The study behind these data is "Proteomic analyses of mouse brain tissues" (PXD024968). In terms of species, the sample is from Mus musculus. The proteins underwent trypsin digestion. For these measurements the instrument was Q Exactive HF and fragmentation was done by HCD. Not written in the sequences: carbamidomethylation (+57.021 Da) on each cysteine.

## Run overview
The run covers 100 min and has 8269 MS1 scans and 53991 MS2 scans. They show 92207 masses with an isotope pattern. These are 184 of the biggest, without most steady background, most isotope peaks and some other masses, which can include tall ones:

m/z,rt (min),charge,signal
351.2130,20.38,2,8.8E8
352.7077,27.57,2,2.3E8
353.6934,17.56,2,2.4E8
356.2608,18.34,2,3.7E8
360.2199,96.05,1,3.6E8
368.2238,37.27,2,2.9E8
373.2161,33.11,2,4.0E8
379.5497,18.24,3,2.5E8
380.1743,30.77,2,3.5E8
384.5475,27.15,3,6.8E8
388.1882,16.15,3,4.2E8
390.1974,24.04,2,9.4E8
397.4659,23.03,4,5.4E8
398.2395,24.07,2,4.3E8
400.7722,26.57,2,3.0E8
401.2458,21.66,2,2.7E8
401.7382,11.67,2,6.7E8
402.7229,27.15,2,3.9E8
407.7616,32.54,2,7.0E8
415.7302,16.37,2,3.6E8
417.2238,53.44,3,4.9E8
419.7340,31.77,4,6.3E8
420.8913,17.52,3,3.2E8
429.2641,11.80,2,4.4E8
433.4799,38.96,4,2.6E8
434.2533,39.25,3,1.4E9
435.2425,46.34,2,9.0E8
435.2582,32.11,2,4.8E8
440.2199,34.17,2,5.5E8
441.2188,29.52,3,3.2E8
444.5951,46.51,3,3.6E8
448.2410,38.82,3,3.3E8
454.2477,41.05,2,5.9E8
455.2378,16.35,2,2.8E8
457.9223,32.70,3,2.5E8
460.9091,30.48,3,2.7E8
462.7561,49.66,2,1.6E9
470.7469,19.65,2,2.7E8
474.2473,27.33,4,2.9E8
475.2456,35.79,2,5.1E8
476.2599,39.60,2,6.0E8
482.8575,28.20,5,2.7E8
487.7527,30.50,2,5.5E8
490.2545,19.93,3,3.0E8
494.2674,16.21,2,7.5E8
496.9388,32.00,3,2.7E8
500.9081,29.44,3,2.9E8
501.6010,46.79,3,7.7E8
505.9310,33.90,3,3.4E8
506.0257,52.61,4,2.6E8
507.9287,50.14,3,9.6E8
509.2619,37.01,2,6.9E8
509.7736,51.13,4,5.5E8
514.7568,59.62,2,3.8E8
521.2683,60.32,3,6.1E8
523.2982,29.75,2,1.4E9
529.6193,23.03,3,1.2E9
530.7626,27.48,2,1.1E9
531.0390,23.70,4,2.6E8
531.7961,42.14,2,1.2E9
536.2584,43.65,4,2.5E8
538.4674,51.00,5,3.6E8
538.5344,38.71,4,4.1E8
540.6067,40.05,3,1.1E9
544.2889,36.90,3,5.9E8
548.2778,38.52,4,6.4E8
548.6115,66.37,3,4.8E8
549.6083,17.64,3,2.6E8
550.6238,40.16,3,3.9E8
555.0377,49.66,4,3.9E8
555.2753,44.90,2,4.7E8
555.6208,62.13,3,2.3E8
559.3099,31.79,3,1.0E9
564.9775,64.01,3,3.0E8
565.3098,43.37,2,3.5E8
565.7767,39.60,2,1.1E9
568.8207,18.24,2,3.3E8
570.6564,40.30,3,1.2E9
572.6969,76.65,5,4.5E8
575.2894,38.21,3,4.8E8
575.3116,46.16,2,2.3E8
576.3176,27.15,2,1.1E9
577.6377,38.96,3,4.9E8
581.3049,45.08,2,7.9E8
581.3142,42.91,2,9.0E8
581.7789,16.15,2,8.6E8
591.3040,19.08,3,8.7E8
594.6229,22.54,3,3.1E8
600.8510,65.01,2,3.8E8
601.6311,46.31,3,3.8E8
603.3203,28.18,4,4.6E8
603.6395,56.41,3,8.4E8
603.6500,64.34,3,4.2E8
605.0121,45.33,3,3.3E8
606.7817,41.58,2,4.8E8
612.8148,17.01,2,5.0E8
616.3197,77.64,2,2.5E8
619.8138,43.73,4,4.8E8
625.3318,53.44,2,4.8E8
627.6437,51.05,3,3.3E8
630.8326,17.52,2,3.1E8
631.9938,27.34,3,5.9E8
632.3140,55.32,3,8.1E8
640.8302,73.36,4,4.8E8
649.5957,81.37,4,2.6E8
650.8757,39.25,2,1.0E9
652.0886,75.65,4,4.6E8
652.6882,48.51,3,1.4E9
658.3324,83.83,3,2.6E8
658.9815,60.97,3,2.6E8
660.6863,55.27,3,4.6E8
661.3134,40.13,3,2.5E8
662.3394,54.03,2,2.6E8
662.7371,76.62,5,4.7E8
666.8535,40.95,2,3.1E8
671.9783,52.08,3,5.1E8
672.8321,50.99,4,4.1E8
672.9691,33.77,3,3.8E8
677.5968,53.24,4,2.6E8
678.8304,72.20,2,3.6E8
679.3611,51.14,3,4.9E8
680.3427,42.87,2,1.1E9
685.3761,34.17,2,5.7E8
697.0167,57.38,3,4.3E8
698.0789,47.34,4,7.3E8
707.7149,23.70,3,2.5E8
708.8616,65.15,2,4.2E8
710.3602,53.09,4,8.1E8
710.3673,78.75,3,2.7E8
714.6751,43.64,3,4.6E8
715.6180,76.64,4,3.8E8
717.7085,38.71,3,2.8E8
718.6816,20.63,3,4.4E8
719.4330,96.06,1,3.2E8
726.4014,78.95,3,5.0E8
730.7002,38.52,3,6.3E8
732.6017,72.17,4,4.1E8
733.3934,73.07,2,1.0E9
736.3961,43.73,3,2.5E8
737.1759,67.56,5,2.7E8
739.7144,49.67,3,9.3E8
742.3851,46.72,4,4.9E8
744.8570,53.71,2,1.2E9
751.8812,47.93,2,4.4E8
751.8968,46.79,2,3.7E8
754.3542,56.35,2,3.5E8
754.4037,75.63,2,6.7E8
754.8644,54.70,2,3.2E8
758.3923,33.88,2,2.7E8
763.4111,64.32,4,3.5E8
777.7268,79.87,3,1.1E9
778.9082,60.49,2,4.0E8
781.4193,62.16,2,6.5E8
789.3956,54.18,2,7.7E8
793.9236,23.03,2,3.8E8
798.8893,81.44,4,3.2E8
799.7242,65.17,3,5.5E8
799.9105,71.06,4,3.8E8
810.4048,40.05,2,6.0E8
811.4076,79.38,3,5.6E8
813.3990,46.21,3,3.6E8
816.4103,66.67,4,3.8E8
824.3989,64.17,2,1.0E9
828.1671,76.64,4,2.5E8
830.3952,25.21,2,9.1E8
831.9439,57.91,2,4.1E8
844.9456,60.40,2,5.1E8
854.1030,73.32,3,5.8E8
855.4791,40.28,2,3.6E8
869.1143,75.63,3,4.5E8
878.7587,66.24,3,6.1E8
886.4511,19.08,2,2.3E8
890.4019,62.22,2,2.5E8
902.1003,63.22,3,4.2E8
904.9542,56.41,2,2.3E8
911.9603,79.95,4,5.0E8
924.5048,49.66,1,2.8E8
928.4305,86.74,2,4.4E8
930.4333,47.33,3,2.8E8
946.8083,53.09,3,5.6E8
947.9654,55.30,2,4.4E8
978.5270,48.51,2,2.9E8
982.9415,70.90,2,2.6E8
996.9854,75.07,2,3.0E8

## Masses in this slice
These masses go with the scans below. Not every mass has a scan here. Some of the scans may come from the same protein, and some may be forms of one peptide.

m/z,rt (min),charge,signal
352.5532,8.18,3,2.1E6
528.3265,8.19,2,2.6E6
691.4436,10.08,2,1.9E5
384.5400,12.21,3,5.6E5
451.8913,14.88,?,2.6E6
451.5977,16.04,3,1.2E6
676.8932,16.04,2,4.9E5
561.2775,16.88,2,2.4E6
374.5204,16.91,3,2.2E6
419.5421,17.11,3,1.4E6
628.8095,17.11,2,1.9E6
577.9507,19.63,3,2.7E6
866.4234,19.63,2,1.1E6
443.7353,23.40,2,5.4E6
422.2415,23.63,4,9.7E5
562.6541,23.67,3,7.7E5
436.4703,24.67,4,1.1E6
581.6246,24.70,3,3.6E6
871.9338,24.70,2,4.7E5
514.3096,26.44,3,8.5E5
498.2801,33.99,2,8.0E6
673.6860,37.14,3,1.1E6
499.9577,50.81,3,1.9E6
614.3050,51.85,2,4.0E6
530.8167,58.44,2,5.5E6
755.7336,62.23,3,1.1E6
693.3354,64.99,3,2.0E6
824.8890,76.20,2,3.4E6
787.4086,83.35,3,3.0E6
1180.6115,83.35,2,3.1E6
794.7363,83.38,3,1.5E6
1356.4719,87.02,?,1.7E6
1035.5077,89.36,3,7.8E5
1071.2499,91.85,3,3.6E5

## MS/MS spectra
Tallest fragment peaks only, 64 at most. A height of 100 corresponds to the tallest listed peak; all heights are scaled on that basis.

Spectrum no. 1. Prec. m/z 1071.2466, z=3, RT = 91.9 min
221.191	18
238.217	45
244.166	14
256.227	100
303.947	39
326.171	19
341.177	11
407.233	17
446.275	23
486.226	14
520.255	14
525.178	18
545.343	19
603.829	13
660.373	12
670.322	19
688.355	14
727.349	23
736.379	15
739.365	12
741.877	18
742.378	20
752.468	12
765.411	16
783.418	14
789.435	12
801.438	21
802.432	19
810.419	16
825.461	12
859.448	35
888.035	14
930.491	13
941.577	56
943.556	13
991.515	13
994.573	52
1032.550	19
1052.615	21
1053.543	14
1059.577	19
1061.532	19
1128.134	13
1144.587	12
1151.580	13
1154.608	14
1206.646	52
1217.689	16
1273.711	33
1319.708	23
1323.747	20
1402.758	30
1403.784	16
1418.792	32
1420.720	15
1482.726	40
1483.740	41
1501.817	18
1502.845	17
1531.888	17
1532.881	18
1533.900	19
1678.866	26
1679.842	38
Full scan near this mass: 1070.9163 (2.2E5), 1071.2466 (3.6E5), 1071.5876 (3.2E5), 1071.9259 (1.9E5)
Peak assignments: 446.275 [y3], 545.343 [y4], 688.355 [b7], 783.418 [b8-H2O], 801.438 [b8], 941.577 [y8], 1052.615 [y9-NH3], 1151.580 [b12-H2O], 1273.711 [y11], 1402.758 [y12], 1403.784 [y26-H2O(2+)], 1501.817 [y13]
Hits: {"LSDASTLIGDPVELQAVVEGFQPISVVWLK as its M+1 isotope": "more likely than not", "LSDASTLIGDPVELQ[Deamidated]AVVEGFQPISVVWLK": "less likely"}

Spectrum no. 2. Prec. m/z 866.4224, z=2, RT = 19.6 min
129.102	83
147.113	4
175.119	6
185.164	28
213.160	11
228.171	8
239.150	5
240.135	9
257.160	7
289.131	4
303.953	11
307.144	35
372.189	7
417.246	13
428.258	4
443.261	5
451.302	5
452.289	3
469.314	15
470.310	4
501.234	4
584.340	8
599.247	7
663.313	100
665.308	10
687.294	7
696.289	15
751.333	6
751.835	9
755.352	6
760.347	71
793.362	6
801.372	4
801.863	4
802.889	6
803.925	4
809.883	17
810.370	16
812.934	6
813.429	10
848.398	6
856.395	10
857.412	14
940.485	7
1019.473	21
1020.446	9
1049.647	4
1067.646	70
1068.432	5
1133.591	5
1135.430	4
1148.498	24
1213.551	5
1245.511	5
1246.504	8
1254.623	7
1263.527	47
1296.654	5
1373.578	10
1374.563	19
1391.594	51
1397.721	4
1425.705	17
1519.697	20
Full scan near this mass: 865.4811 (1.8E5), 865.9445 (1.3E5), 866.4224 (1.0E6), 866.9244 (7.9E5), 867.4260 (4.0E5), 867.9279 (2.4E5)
Peak assignments: 129.102 [y1-H2O], 147.113 [y1], 185.164 [a2], 213.160 [b2], 228.171 [int. VK], 257.160 [int. KQ], 289.131 [y2-H2O], 307.144 [y2], 372.189 [int. KQD], 451.302 [b4-H2O], 452.289 [b4-NH3], 469.314 [b4], 501.234 [y7-H2O(2+)], 584.340 [b5], 599.247 [y4], 687.294 [y10-H2O(2+)], 696.289 [y10(2+)], 751.333 [y11-H2O(2+)], 751.835 [y11-NH3(2+)], 755.352 [y5], 760.347 [y11(2+)], 793.362 [b12(2+)], 801.372 [y12-NH3(2+)], 809.883 [y12(2+)], 856.395 [y6], 857.412 [p-H2O(2+)], 1019.473 [y7], 1133.591 [b9], 1148.498 [y8], 1245.511 [y9-H2O], 1246.504 [y9-NH3], 1263.527 [y9], 1296.654 [b10], 1373.578 [y10-H2O], 1374.563 [y10-NH3], 1391.594 [y10], 1425.705 [b11], 1519.697 [y11]
Hits: {"IVKQDEYTRYECK": "almost certain"}

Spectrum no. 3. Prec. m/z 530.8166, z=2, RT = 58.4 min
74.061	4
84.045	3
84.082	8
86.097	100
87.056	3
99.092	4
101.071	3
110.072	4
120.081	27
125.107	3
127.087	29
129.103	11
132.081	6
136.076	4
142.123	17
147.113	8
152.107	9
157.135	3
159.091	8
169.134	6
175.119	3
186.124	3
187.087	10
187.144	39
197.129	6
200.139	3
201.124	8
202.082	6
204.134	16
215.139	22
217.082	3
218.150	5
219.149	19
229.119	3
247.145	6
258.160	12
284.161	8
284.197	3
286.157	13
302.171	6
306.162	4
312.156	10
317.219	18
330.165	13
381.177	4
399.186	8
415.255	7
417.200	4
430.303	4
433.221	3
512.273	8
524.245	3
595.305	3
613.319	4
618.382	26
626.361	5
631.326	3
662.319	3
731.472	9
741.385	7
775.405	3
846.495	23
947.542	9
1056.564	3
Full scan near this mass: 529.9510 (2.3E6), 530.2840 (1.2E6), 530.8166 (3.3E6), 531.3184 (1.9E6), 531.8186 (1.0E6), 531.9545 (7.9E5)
Peak assignments: 74.061 [imm T], 84.082 [imm K-NH3], 86.097 [imm L/I], 129.103 [y1-H2O], 147.113 [y1], 186.124 [y2-H2O], 187.144 [a2], 197.129 [b2-H2O], 201.124 [int. IS], 204.134 [y2], 215.139 [b2], 217.082 [int. TD], 229.119 [int. DI], 284.197 [int. IIG], 302.171 [a3], 312.156 [b3-H2O], 317.219 [y3], 330.165 [b3], 415.255 [int. ISTI], 417.200 [int. TDIS], 430.303 [y4], 512.273 [b5-H2O], 613.319 [b6-H2O], 618.382 [y6], 631.326 [b6], 731.472 [y7], 846.495 [y8], 947.542 [y9]
Hits: {"LTDISTIIGK": "almost certain"}

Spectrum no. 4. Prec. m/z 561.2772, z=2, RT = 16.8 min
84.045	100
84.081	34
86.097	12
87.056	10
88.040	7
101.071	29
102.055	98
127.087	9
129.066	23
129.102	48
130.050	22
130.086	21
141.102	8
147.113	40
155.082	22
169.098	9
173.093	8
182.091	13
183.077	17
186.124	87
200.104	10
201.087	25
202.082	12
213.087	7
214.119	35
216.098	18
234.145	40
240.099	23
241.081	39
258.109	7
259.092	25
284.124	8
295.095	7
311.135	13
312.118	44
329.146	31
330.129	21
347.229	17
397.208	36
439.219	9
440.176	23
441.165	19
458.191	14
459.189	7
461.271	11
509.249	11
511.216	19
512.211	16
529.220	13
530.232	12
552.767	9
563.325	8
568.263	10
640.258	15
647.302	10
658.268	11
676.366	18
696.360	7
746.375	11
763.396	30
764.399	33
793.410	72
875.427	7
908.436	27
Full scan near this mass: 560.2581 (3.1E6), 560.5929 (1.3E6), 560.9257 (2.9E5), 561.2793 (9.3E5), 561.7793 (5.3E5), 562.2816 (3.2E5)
Peak assignments: 84.045 [imm E-H2O], 84.081 [imm K-NH3], 87.056 [a1], 88.040 [imm D], 102.055 [imm E], 129.102 [y1-H2O], 130.086 [y1-NH3], 147.113 [y1], 186.124 [a2], 214.119 [b2], 311.135 [b3-H2O], 312.118 [b3-NH3], 329.146 [b3], 397.208 [y6(2+)], 439.219 [y3], 552.767 [p-NH3(2+)], 568.263 [y4], 647.302 [int. PKEYE], 696.360 [y5], 793.410 [y6], 908.436 [y7]
Hits: {"NVDPKEYEK": "almost certain"}
Probable co-eluting peptide: QAEEAEEQSNTNLSK/3 at m/z 559.92, with 200.104 [b2], 234.145 [y2], 347.229 [y3], 458.191 [b4], 461.271 [y4], 658.268 [b6], 676.366 [y6], 763.396 [y7]

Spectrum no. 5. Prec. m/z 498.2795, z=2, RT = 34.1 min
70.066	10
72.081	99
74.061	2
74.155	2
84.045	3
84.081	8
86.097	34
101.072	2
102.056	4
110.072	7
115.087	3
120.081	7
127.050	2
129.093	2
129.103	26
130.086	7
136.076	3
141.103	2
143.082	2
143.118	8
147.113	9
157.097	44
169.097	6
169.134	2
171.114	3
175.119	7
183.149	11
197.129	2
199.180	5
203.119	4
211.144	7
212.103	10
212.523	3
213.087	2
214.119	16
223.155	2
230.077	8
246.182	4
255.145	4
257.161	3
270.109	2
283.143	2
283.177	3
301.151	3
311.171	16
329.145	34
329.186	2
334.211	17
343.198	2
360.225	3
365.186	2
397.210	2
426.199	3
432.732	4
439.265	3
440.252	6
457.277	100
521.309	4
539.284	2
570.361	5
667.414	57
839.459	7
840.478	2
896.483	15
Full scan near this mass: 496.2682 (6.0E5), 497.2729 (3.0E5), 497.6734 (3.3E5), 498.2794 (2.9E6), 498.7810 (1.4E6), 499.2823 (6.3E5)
Peak assignments: 70.066 [imm P], 72.081 [imm V], 84.081 [imm K-NH3], 86.097 [imm L/I], 129.103 [a2], 130.086 [y1-NH3], 147.113 [y1], 157.097 [b2], 183.149 [int. PI-CO], 211.144 [int. PI], 212.103 [int. PN], 213.087 [int. DP], 214.119 [b3], 230.077 [int. GGD], 246.182 [y2], 270.109 [int. GDP], 301.151 [a4], 311.171 [int. PNV], 329.145 [b4], 334.211 [y6(2+)], 343.198 [y3-NH3], 360.225 [y3], 426.199 [b5], 439.265 [y4-H2O], 440.252 [y4-NH3], 457.277 [y4], 521.309 [int. PIPNV], 539.284 [b6], 570.361 [y5], 667.414 [y6], 839.459 [y8], 896.483 [y9]
Hits: {"VGGDPIPNVK": "almost certain"}

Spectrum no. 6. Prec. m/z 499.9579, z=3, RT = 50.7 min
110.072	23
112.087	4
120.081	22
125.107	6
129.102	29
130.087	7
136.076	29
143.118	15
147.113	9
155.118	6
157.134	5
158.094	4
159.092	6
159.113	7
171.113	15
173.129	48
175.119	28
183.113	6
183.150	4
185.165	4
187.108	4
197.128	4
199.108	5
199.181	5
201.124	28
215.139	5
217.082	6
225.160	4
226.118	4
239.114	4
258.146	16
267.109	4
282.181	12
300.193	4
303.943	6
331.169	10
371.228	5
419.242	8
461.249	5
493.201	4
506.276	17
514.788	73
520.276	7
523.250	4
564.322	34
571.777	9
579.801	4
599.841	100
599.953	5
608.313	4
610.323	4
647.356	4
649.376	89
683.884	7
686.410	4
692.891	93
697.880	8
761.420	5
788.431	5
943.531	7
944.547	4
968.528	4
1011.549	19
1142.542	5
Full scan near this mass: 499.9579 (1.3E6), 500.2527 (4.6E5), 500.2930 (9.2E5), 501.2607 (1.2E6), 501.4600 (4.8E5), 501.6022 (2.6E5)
Peak assignments: 112.087 [imm R-NH3], 143.118 [int. VA-CO], 158.094 [y1-NH3], 159.113 [int. SV-CO], 171.113 [int. VA], 173.129 [a2], 175.119 [y1], 183.113 [b2-H2O], 187.108 [int. SV], 197.128 [int. VP], 201.124 [b2], 226.118 [int. PQ], 258.146 [int. SVA], 282.181 [b3-H2O], 300.193 [b3], 371.228 [b4], 419.242 [y3], 506.276 [y8-NH3(2+)], 514.788 [y8(2+)], 564.322 [y9(2+)], 599.841 [y10(2+)], 647.356 [y5], 649.376 [y11(2+)], 683.884 [y12-H2O(2+)], 692.891 [y12(2+)], 1011.549 [y8-NH3]
Hits: {"LSVAVPQRVELMR": "almost certain"}

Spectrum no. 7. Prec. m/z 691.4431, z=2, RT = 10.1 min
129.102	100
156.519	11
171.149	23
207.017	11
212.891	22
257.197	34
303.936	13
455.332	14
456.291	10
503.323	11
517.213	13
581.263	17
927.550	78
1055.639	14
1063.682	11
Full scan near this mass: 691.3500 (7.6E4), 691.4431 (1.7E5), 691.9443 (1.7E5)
Peak assignments: 129.102 [y1-H2O], 171.149 [a2], 455.332 [b4], 503.323 [y4], 927.550 [y8], 1055.639 [y9]
Hits: {"VVKKPVVEKVEK": "highly likely"}

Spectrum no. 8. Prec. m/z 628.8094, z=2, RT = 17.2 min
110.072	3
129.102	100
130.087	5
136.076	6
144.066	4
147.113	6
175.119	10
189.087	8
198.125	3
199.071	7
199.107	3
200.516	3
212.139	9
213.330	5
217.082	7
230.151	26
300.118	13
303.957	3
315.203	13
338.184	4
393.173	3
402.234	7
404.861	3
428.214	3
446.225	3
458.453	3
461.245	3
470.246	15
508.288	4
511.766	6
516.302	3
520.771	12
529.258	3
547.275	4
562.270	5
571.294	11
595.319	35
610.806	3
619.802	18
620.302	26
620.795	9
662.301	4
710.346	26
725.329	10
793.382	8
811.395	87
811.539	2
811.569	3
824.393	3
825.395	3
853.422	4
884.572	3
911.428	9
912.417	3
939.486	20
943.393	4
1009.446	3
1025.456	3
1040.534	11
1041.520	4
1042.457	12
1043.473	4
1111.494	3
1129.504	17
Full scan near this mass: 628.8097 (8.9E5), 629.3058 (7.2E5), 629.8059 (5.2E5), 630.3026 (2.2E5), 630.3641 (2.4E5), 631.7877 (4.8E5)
Peak assignments: 136.076 [imm Y], 175.119 [y1], 189.087 [a2], 199.071 [b2-H2O], 212.139 [int. TK-H2O], 217.082 [b2], 230.151 [int. TK], 300.118 [b3-H2O], 338.184 [y2], 428.214 [b4-H2O], 446.225 [b4], 461.245 [y8-H2O(2+)], 470.246 [y8(2+)], 508.288 [y4], 511.766 [y9-H2O(2+)], 520.771 [y9(2+)], 529.258 [b5-H2O], 547.275 [b5], 571.294 [y10(2+)], 595.319 [y5], 619.802 [p-H2O(2+)], 620.302 [p-NH3(2+)], 662.301 [b6], 710.346 [y6], 793.382 [y7-H2O], 811.395 [y7], 939.486 [y8], 1040.534 [y9]
Hits: {"DTTKTDSGLYR": "almost certain"}
Probable co-eluting peptide: KSMSVYCSPAK/2 at m/z 629.30, with 147.113 [y1], 315.203 [y3], 402.234 [y4], 725.329 [y6], 824.393 [y7], 911.428 [y8], 1111.494 [b10], 1129.504 [y10]

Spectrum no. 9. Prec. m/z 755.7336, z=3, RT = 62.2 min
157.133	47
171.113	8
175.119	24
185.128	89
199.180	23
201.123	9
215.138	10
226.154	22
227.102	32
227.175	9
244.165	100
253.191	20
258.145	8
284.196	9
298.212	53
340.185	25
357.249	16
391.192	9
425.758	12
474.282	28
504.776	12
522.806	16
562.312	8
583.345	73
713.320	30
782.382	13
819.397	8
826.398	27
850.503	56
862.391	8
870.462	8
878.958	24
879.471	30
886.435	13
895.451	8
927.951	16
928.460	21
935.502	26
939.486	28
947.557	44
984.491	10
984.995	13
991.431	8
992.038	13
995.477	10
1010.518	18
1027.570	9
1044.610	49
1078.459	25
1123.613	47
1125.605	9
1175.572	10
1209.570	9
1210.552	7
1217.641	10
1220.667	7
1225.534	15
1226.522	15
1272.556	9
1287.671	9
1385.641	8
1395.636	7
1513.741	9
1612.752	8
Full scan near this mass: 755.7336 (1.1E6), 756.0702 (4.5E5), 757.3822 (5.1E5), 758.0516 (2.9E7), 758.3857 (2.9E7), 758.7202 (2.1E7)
Peak assignments: 157.133 [a2], 171.113 [int. AV], 185.128 [b2], 199.180 [int. II-CO], 215.138 [int. IT], 226.154 [y2-H2O], 227.102 [int. PE], 227.175 [int. II], 244.165 [y2], 298.212 [b3], 340.185 [int. PEI], 357.249 [y3], 425.758 [y8(2+)], 474.282 [y9(2+)], 522.806 [y10(2+)], 562.312 [b10-H3PO4(2+)], 583.345 [y5], 850.503 [y8], 878.958 [y16-H3PO4(2+)], 927.951 [y16(2+)], 928.460 [y16(2+)+i], 935.502 [y17-H3PO4(2+)], 947.557 [y9], 984.491 [y17(2+)], 984.995 [y17(2+)+i], 1044.610 [y10], 1123.613 [b10-H3PO4], 1220.667 [b11-H3PO4]
Hits: {"IAIITQREES[Phospho]PPPAVPEIPK": "more likely than not"}

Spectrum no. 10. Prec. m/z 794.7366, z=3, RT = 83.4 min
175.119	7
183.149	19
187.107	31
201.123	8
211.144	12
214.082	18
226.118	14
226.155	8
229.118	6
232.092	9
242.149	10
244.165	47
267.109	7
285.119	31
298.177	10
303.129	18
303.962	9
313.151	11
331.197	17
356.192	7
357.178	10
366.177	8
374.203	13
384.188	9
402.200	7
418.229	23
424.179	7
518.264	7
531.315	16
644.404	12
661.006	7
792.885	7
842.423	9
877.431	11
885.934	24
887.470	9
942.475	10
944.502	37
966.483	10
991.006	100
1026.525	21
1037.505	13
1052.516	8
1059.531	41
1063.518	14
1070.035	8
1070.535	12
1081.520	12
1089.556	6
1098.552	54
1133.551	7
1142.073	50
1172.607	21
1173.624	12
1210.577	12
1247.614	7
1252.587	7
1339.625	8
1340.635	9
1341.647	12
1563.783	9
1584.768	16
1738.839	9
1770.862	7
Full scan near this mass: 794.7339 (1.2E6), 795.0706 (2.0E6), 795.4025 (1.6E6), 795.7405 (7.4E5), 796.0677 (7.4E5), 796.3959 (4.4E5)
Peak assignments: none
Hits: no confident match

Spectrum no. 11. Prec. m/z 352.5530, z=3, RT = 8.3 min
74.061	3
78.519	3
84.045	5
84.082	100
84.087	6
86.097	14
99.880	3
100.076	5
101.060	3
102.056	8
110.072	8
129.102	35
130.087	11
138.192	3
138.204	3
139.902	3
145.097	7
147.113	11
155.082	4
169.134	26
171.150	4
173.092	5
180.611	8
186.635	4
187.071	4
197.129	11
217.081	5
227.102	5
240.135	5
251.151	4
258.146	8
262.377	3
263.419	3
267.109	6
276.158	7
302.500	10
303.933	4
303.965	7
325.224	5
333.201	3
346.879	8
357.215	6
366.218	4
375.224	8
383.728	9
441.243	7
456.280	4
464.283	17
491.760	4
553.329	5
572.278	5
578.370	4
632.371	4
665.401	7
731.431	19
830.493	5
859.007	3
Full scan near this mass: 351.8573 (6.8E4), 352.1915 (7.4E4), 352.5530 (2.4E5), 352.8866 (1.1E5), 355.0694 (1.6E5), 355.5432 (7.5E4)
Peak assignments: 74.061 [y1(2+)], 84.045 [imm E-H2O], 84.082 [imm K-NH3], 102.056 [imm E], 129.102 [y1-H2O], 130.087 [y1-NH3], 147.113 [y1], 258.146 [y2-H2O], 276.158 [y2], 325.224 [b3], 346.879 [p-NH3(3+)], 357.215 [y3-H2O], 366.218 [y6(2+)], 375.224 [y3], 456.280 [int. VVEK], 464.283 [y8(2+)], 553.329 [b5], 632.371 [y5], 731.431 [y6], 830.493 [y7]
Hits: {"KPVVEKVEK": "almost certain"}

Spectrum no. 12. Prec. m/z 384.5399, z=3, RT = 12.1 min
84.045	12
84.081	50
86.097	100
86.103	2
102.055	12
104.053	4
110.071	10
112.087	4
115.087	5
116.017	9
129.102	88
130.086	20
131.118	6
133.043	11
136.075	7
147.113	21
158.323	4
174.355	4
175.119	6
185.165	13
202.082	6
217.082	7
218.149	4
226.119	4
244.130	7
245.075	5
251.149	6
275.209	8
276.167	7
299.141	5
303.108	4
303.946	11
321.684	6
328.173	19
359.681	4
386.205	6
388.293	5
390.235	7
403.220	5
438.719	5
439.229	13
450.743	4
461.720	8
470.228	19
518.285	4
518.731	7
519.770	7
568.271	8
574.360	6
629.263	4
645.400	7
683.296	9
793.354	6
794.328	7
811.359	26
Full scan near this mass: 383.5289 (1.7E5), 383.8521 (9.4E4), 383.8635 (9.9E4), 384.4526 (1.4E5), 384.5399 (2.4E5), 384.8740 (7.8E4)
Relative to scan 2, this peptide measures about 580.23 Da lighter. Moved by the same mass: scan 2's y5 to 175.119 (y1 here), y6 to 276.167 (y2 here), y7 to 439.229 (y3 here), y8 to 568.271 (y4 here), y9 to 683.296 (y5 here).
Peak assignments: 84.045 [imm E-H2O], 84.081 [imm K-NH3], 86.097 [imm L/I], 102.055 [imm E], 112.087 [imm R-NH3], 136.075 [imm Y], 175.119 [y1], 185.165 [a2], 276.167 [y2], 438.719 [b7(2+)], 439.229 [y3], 461.720 [y7-NH3(2+)], 470.228 [y7(2+)], 519.770 [y8(2+)], 568.271 [y4], 683.296 [y5], 793.354 [y6-H2O], 794.328 [y6-NH3], 811.359 [y6]
Hits: {"IVKQDEYTR": "almost certain"}

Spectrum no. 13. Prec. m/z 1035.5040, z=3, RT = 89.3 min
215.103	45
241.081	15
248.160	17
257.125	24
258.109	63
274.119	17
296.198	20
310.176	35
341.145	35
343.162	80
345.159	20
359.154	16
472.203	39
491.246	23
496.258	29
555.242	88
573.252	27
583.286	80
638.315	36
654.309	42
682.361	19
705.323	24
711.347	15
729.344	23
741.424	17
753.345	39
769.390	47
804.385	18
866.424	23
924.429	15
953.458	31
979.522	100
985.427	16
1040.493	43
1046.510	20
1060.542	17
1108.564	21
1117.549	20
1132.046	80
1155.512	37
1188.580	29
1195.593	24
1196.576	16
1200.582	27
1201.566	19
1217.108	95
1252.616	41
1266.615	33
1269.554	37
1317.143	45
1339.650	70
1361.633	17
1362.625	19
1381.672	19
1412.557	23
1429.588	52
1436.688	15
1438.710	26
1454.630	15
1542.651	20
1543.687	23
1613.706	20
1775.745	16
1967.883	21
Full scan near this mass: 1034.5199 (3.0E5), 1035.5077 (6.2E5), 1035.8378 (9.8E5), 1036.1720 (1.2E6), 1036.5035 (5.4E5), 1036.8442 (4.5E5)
Peak assignments: 215.103 [b2], 258.109 [int. QE], 274.119 [int. SW], 296.198 [int. PVV], 310.176 [y2], 341.145 [int. QET-H2O], 343.162 [b3], 359.154 [int. QET], 472.203 [b4], 496.258 [y3], 555.242 [b5-H2O], 573.252 [b5], 583.286 [y4], 654.309 [b6-H2O], 682.361 [y5], 711.347 [y13-NH3(2+)], 729.344 [b7], 769.390 [y6], 979.522 [y8], 1108.564 [y9], 1132.046 [y20(2+)], 1188.580 [y21(2+)], 1195.593 [y10], 1217.108 [y22(2+)], 1252.616 [y11], 1266.615 [y23(2+)], 1317.143 [y24(2+)], 1339.650 [y12], 1381.672 [y25(2+)], 1436.688 [y26-H2O(2+)], 1438.710 [y13], 1967.883 [y17]
Hits: {"DVQETVGLPVVFECAVSGSEPISVSWYK with a sodium ion in place of a proton (+21.982 Da); the site is not settled": "highly likely"}

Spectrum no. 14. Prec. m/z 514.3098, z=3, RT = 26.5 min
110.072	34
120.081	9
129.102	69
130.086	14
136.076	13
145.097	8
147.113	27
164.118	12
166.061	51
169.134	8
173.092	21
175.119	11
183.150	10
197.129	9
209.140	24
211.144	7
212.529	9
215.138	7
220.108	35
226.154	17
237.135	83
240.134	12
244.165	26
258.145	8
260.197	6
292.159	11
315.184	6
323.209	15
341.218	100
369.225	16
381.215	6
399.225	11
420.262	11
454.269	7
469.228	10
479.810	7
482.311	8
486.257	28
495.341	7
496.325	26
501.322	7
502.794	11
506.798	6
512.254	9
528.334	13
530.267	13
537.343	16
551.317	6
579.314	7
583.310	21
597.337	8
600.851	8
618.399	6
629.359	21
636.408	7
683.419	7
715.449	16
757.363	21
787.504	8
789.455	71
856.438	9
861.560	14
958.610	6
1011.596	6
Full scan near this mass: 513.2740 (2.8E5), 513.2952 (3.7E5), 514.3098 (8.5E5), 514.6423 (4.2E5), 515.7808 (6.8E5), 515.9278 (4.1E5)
Peak assignments: 129.102 [y1-H2O], 130.086 [y1-NH3], 147.113 [y1], 226.154 [y2-H2O], 240.134 [b2-H2O], 244.165 [y2], 258.145 [b2], 292.159 [b5(2+)], 323.209 [y3-H2O], 341.218 [y3], 420.262 [int. PPPK], 469.228 [b4-NH3], 479.810 [y9(2+)], 486.257 [b4], 502.794 [b9(2+)], 528.334 [y10(2+)], 537.343 [y5], 551.317 [b10(2+)], 583.310 [b5], 600.851 [b11(2+)], 618.399 [int. PPKVPV], 636.408 [y6], 861.560 [y8], 958.610 [y9]
Hits: {"KEEVPPPKVPVPPK": "almost certain"}

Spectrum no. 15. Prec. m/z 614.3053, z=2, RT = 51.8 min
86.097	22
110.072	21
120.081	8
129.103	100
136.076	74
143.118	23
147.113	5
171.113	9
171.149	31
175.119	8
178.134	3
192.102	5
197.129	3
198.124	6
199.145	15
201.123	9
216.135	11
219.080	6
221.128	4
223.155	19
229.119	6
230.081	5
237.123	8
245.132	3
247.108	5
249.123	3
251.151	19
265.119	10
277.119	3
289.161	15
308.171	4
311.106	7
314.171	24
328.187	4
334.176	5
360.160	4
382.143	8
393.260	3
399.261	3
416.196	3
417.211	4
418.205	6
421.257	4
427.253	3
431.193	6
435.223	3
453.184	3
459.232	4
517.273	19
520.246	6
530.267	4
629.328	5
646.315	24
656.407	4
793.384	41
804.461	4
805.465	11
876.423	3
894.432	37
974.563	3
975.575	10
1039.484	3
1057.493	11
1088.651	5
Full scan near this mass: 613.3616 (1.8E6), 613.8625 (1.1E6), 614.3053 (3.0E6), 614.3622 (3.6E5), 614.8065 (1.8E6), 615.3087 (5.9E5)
Peak assignments: 86.097 [imm L/I], 120.081 [imm F], 136.076 [imm Y], 143.118 [a2], 171.113 [b2], 175.119 [y1], 201.123 [int. EV-CO], 221.128 [int. TF-CO], 229.119 [int. EV], 237.123 [int. YT-CO], 247.108 [int. YT-H2O], 249.123 [int. TF], 265.119 [int. YT], 277.119 [int. FE], 289.161 [y2], 334.176 [b3], 417.211 [b4-H2O], 418.205 [y3], 435.223 [b4], 517.273 [y4], 520.246 [y8-H2O(2+)], 646.315 [y5], 793.384 [y6], 876.423 [y7-H2O], 894.432 [y7], 1039.484 [y8-H2O], 1057.493 [y8]
Hits: {"GLYTFEVENR": "almost certain"}
Probable co-eluting peptide: HLGLPVFNTVK/2 at m/z 612.86, with 147.113 [y1], 251.151 [b2], 308.171 [b3], 421.257 [b4], 804.461 [y7], 974.563 [y9]

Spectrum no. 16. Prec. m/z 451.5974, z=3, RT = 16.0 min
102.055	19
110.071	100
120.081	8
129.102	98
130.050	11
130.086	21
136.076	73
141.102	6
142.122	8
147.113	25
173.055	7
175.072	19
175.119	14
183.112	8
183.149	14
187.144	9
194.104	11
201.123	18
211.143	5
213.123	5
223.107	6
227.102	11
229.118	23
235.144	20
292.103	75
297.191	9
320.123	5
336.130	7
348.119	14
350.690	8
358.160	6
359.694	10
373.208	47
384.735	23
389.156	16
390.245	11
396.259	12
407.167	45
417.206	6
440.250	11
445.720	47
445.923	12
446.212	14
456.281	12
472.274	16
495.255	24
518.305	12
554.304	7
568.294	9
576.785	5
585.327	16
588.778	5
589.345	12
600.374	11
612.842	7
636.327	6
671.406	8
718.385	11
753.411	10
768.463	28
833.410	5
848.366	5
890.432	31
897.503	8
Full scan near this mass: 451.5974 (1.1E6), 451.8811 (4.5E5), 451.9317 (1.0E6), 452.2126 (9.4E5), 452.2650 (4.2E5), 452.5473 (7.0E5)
Peak assignments: 102.055 [imm E], 129.102 [y1-H2O], 130.086 [y1-NH3], 147.113 [y1], 211.143 [b2-NH3], 297.191 [int. PAK], 358.160 [int. EVE], 373.208 [y3], 384.735 [y7(2+)], 396.259 [int. PAKV], 440.250 [y8-H2O(2+)], 445.923 [p-NH3(3+)], 456.281 [b4], 472.274 [y4], 554.304 [y10-H2O(2+)], 568.294 [b5-NH3], 585.327 [b5], 600.374 [y5], 612.842 [y11(2+)], 671.406 [y6], 753.411 [b7], 768.463 [y7], 897.503 [y8]
Hits: {"KVEVEPAKVPEK": "almost certain"}

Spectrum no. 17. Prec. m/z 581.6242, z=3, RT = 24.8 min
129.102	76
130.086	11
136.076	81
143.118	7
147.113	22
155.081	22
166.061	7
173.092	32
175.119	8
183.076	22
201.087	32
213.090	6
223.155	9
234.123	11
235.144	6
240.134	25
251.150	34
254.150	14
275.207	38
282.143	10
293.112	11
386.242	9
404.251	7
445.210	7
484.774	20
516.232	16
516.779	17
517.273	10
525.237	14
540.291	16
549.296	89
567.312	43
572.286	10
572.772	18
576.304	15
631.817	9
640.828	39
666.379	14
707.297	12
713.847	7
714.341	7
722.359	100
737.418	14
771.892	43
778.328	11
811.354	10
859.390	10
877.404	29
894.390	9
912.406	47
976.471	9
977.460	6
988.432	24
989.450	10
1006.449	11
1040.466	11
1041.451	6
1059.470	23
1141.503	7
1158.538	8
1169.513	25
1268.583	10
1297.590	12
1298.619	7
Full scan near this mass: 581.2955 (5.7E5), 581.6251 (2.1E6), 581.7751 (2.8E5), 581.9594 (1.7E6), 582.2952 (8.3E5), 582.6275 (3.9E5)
Peak assignments: 129.102 [y1-H2O], 130.086 [y1-NH3], 136.076 [imm Y], 147.113 [y1], 173.092 [a2], 183.076 [b2-H2O], 201.087 [b2], 275.207 [y2], 282.143 [b3-H2O], 293.112 [int. YE], 386.242 [y3-H2O], 404.251 [y3], 445.210 [b4-H2O], 567.312 [y4], 576.304 [y9(2+)], 631.817 [y10-H2O(2+)], 640.828 [y10(2+)], 666.379 [y5], 713.847 [y11-NH3(2+)], 722.359 [y11(2+)], 737.418 [y6], 771.892 [y12(2+)], 859.390 [b7-H2O], 877.404 [b7], 988.432 [b8-H2O], 1006.449 [b8], 1059.470 [b9-H2O], 1158.538 [b10-H2O]
Hits: {"EAVYEREEAVYEKK": "almost certain"}

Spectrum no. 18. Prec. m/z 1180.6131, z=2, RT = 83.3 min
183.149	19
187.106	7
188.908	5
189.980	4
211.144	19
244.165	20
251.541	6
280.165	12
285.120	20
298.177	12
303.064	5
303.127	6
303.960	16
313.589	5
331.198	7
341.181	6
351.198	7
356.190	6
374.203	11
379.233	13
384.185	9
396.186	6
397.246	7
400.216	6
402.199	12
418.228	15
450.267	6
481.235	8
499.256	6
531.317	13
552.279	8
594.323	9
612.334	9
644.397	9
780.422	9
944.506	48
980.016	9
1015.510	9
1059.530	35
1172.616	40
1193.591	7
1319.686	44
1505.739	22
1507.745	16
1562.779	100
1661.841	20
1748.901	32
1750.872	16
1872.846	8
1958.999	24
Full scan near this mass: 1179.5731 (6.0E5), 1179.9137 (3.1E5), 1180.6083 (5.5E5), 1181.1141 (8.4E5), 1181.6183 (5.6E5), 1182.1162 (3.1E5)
Peak assignments: 183.149 [int. PI-CO], 187.106 [b2], 211.144 [int. PI], 244.165 [y2], 280.165 [int. PIS-H2O], 298.177 [int. PIS], 303.127 [int. SGSA], 331.198 [y3], 374.203 [a5], 384.185 [b5-H2O], 397.246 [int. PISV], 400.216 [y4-H2O], 402.199 [b5], 418.228 [y4], 481.235 [b6-H2O], 499.256 [b6], 531.317 [y5], 594.323 [b7-H2O], 612.334 [b7], 644.397 [y6], 780.422 [b9-H2O], 944.506 [y9], 980.016 [y18(2+)], 1059.530 [y10], 1172.616 [y11], 1319.686 [y12], 1505.739 [y13], 1562.779 [y14], 1661.841 [y15], 1748.901 [y16], 1958.999 [y18]
Hits: {"VSGSAPISVGWFLDGNEIISSPK": "almost certain"}

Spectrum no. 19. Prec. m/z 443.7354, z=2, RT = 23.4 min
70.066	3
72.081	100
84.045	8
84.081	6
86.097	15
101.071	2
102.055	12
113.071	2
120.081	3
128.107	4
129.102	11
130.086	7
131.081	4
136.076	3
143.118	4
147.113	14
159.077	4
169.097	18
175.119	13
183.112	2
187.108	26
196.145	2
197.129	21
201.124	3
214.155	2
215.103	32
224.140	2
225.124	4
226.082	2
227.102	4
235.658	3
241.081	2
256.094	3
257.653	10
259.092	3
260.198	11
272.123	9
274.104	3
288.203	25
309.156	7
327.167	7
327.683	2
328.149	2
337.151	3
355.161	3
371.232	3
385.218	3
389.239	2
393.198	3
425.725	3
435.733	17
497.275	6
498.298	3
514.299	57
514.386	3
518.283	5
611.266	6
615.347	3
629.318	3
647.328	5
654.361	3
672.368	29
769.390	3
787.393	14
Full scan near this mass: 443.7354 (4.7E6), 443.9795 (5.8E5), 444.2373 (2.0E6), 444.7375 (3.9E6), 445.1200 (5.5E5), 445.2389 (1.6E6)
Peak assignments: 70.066 [imm P], 72.081 [imm V], 84.045 [imm E-H2O], 86.097 [imm L/I], 102.055 [imm E], 131.081 [int. GT-CO], 159.077 [int. GT], 175.119 [y1], 187.108 [a2], 215.103 [b2], 227.102 [int. PE], 256.094 [int. DGT-H2O], 257.653 [y4(2+)], 272.123 [b3], 274.104 [int. DGT], 288.203 [y2], 327.683 [y6-H2O(2+)], 328.149 [int. TPE], 355.161 [b4-H2O], 497.275 [y4-NH3], 514.299 [y4], 615.347 [y5], 654.361 [y6-H2O], 672.368 [y6], 769.390 [y7-H2O], 787.393 [y7]
Hits: {"VDGTPEIR": "almost certain"}

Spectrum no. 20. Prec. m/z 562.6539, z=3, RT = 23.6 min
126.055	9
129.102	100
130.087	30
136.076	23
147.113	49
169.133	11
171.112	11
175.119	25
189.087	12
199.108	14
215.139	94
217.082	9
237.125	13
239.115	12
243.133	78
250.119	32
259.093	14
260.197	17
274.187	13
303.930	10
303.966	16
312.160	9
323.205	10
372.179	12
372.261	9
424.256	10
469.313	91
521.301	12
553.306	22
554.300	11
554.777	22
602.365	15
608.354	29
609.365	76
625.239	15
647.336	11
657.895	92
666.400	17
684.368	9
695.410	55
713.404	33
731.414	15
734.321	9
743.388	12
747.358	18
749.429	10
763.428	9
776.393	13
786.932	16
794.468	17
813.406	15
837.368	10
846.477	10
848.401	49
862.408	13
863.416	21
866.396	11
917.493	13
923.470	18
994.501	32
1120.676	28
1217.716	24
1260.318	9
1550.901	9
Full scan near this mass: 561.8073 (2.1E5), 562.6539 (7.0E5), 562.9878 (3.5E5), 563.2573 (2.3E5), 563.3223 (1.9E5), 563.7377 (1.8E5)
Peak assignments: 129.102 [y1-H2O], 130.087 [y1-NH3], 147.113 [y1], 171.112 [int. PT-CO], 199.108 [int. PT], 215.139 [a2], 243.133 [b2], 259.093 [int. EE], 323.205 [int. PPK], 372.179 [b3], 372.261 [y3], 424.256 [int. PPTK], 469.313 [y4], 609.365 [y11(2+)], 657.895 [y12(2+)], 695.410 [y6], 713.404 [y13-H2O(2+)], 786.932 [y14(2+)], 794.468 [y7], 1120.676 [y10], 1217.716 [y11]
Hits: {"IEEPPPTKVPEPPKK": "almost certain"}

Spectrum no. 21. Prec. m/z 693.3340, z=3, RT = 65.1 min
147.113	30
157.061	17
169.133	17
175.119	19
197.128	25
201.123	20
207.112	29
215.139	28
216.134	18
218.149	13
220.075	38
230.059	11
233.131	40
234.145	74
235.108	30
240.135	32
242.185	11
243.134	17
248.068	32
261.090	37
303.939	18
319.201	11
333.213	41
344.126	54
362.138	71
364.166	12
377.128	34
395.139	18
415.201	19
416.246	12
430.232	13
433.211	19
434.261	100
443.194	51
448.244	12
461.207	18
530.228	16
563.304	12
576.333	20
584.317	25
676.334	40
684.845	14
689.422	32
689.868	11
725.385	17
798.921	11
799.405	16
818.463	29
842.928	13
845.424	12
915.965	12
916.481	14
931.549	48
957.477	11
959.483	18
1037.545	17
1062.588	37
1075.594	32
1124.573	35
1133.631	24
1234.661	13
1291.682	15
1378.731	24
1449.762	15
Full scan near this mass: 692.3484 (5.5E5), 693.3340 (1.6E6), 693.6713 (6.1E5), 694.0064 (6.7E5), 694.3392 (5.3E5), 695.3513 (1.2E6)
Peak assignments: 147.113 [y1], 201.123 [y2-NH3], 218.149 [y2], 220.075 [a2], 230.059 [b2-H2O], 248.068 [b2], 319.201 [y3], 377.128 [b3-H2O], 395.139 [b3], 430.232 [y4-H2O], 448.244 [y4], 576.333 [y5], 689.422 [y6], 689.868 [y13(2+)], 725.385 [y14(2+)], 798.921 [y15(2+)], 818.463 [y7], 915.965 [y17(2+)], 931.549 [y8], 959.483 [y18(2+)], 1062.588 [y9], 1133.631 [y10], 1234.661 [y11], 1291.682 [y12], 1378.731 [y13], 1449.762 [y14]
Hits: {"CSFSFASGTAMLELKETAK": "almost certain"}

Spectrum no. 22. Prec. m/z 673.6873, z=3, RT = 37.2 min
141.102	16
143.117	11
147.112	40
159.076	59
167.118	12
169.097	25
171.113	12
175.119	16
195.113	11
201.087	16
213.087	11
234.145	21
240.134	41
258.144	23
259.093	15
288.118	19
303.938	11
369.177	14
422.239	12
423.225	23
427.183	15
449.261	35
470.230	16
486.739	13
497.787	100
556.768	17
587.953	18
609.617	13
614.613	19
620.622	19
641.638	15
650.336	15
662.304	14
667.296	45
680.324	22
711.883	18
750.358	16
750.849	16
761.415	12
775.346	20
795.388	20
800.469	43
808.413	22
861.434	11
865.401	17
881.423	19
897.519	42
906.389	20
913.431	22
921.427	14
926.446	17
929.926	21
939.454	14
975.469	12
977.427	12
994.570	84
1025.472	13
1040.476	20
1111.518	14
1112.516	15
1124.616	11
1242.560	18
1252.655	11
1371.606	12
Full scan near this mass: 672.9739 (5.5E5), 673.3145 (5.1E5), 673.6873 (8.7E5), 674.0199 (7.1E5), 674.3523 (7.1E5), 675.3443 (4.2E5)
Peak assignments: 141.102 [a2], 169.097 [b2], 175.119 [y1], 240.134 [b3], 369.177 [b4], 427.183 [int. PAEE], 449.261 [y8(2+)], 497.787 [y9(2+)], 711.883 [y13(2+)], 761.415 [y14(2+)], 800.469 [y7], 897.519 [y8], 994.570 [y9], 1025.472 [b10], 1252.655 [y11]
Hits: {"APAEEVGIEEPPPTKVAER": "almost certain"}
Probable co-eluting peptide: SAETEKEMANMKEDFEK/3 at m/z 672.97, with 147.112 [y1], 159.076 [b2], 288.118 [b3], 423.225 [y3], 667.296 [y5], 775.346 [b7], 795.388 [y6], 906.389 [b8], 977.427 [b9], 1040.476 [y8]

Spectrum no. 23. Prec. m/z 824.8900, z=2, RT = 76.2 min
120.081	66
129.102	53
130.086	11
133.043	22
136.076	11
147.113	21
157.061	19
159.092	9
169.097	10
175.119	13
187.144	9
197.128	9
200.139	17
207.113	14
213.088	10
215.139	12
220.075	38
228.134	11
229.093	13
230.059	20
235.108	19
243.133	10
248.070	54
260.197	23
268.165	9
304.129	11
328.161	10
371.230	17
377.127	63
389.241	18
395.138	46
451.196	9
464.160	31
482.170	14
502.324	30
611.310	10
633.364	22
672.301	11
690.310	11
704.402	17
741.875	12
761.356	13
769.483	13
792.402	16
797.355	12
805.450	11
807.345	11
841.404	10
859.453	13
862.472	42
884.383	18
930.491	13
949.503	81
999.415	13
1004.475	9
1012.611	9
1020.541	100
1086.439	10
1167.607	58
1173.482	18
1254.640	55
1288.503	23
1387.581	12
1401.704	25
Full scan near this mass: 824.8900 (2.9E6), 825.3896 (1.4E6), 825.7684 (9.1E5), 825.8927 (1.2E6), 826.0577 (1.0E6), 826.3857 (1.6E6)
Compared with scan 21, the neutral mass is about 429.21 Da lighter. Recurring here: scan 21's b2, b3 and y1. Moved by the same mass: scan 21's y7 to 389.241 (y3 here), y8 to 502.324 (y4 here), y9 to 633.364 (y5 here), y10 to 704.402 (y6 here), y11 to 805.450 (y7 here).
Peak assignments: 120.081 [imm F], 129.102 [y1-H2O], 130.086 [y1-NH3], 133.043 [a1], 147.113 [y1], 207.113 [int. SF-CO], 215.139 [int. LE-CO], 220.075 [a2], 230.059 [b2-H2O], 235.108 [int. SF], 243.133 [int. LE], 248.070 [b2], 260.197 [y2], 371.230 [y3-H2O], 377.127 [b3-H2O], 389.241 [y3], 395.138 [b3], 464.160 [b4-H2O], 482.170 [b4], 502.324 [y4], 633.364 [y5], 704.402 [y6], 805.450 [y7], 862.472 [y8], 949.503 [y9], 1020.541 [y10], 1167.607 [y11], 1254.640 [y12], 1401.704 [y13]
Hits: {"CSFSFASGTAMLELK": "almost certain"}

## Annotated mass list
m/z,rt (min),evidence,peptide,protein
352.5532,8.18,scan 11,KPVVEKVEK,Ttn
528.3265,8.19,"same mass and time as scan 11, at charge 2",KPVVEKVEK,Ttn
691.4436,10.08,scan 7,VVKKPVVEKVEK,Ttn
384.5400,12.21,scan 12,IVKQDEYTR,Ttn
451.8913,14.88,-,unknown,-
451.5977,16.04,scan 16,KVEVEPAKVPEK,Ttn
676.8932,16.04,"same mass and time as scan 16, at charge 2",KVEVEPAKVPEK,Ttn
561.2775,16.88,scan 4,NVDPKEYEK,Ttn
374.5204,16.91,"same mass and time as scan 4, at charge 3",NVDPKEYEK,Ttn
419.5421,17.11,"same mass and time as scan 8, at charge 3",DTTKTDSGLYR,Ttn
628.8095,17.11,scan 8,DTTKTDSGLYR,Ttn
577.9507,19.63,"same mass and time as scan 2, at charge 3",IVKQDEYTRYECK,Ttn
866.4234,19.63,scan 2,IVKQDEYTRYECK,Ttn
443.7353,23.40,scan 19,VDGTPEIR,Ttn
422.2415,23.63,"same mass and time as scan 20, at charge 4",IEEPPPTKVPEPPKK,Ttn
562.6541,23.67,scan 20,IEEPPPTKVPEPPKK,Ttn
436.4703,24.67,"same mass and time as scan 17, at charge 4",EAVYEREEAVYEKK,Ttn
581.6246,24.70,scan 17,EAVYEREEAVYEKK,Ttn
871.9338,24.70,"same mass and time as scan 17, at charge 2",EAVYEREEAVYEKK,Ttn
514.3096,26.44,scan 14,KEEVPPPKVPVPPK,Ttn
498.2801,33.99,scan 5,VGGDPIPNVK,Ttn
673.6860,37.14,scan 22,APAEEVGIEEPPPTKVAER,Ttn
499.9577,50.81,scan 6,LSVAVPQRVELMR,Ttn
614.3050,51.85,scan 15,GLYTFEVENR,Ttn
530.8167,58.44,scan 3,LTDISTIIGK,Ttn
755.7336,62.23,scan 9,IAIITQREES[Phospho]PPPAVPEIPK (uncertain),"Ttn, if the peptide is right"
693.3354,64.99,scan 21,CSFSFASGTAMLELKETAK,Ttn
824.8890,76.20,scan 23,CSFSFASGTAMLELK,Ttn
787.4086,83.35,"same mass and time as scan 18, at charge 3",VSGSAPISVGWFLDGNEIISSPK,Ttn
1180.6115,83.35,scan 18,VSGSAPISVGWFLDGNEIISSPK,Ttn
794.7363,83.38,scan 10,unknown,-
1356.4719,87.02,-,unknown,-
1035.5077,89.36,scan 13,DVQETVGLPVVFECAVSGSEPISVSWYK + a sodium ion in place of a proton (+21.982 Da) (site open),Ttn
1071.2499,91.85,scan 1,LSDASTLIGDPVELQAVVEGFQPISVVWLK as its M+1 isotope (uncertain),"Ttn, if the peptide is right"

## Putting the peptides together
- Scans 2, 3, 4, 5, 6, 7, 8, 11, 12, 13, 14, 15, 16, 17, 18, 19, 20, 21, 22 and 23: 20 peptides of Titin (Ttn, A2ASS6). These scans cover residues 7601-7610, 7652-7674, 7931-7938, 8204-8216, 8386-8395, 8953-8980, 9280-9298, 9365-9374, 9404-9414, 9473-9481, 9941-9954, 10066-10077, 10304-10317, 10356-10368, 10424-10435, 10447-10461 and 10494-10512 of its 35213 residues. Scans 1 and 9 may belong here too.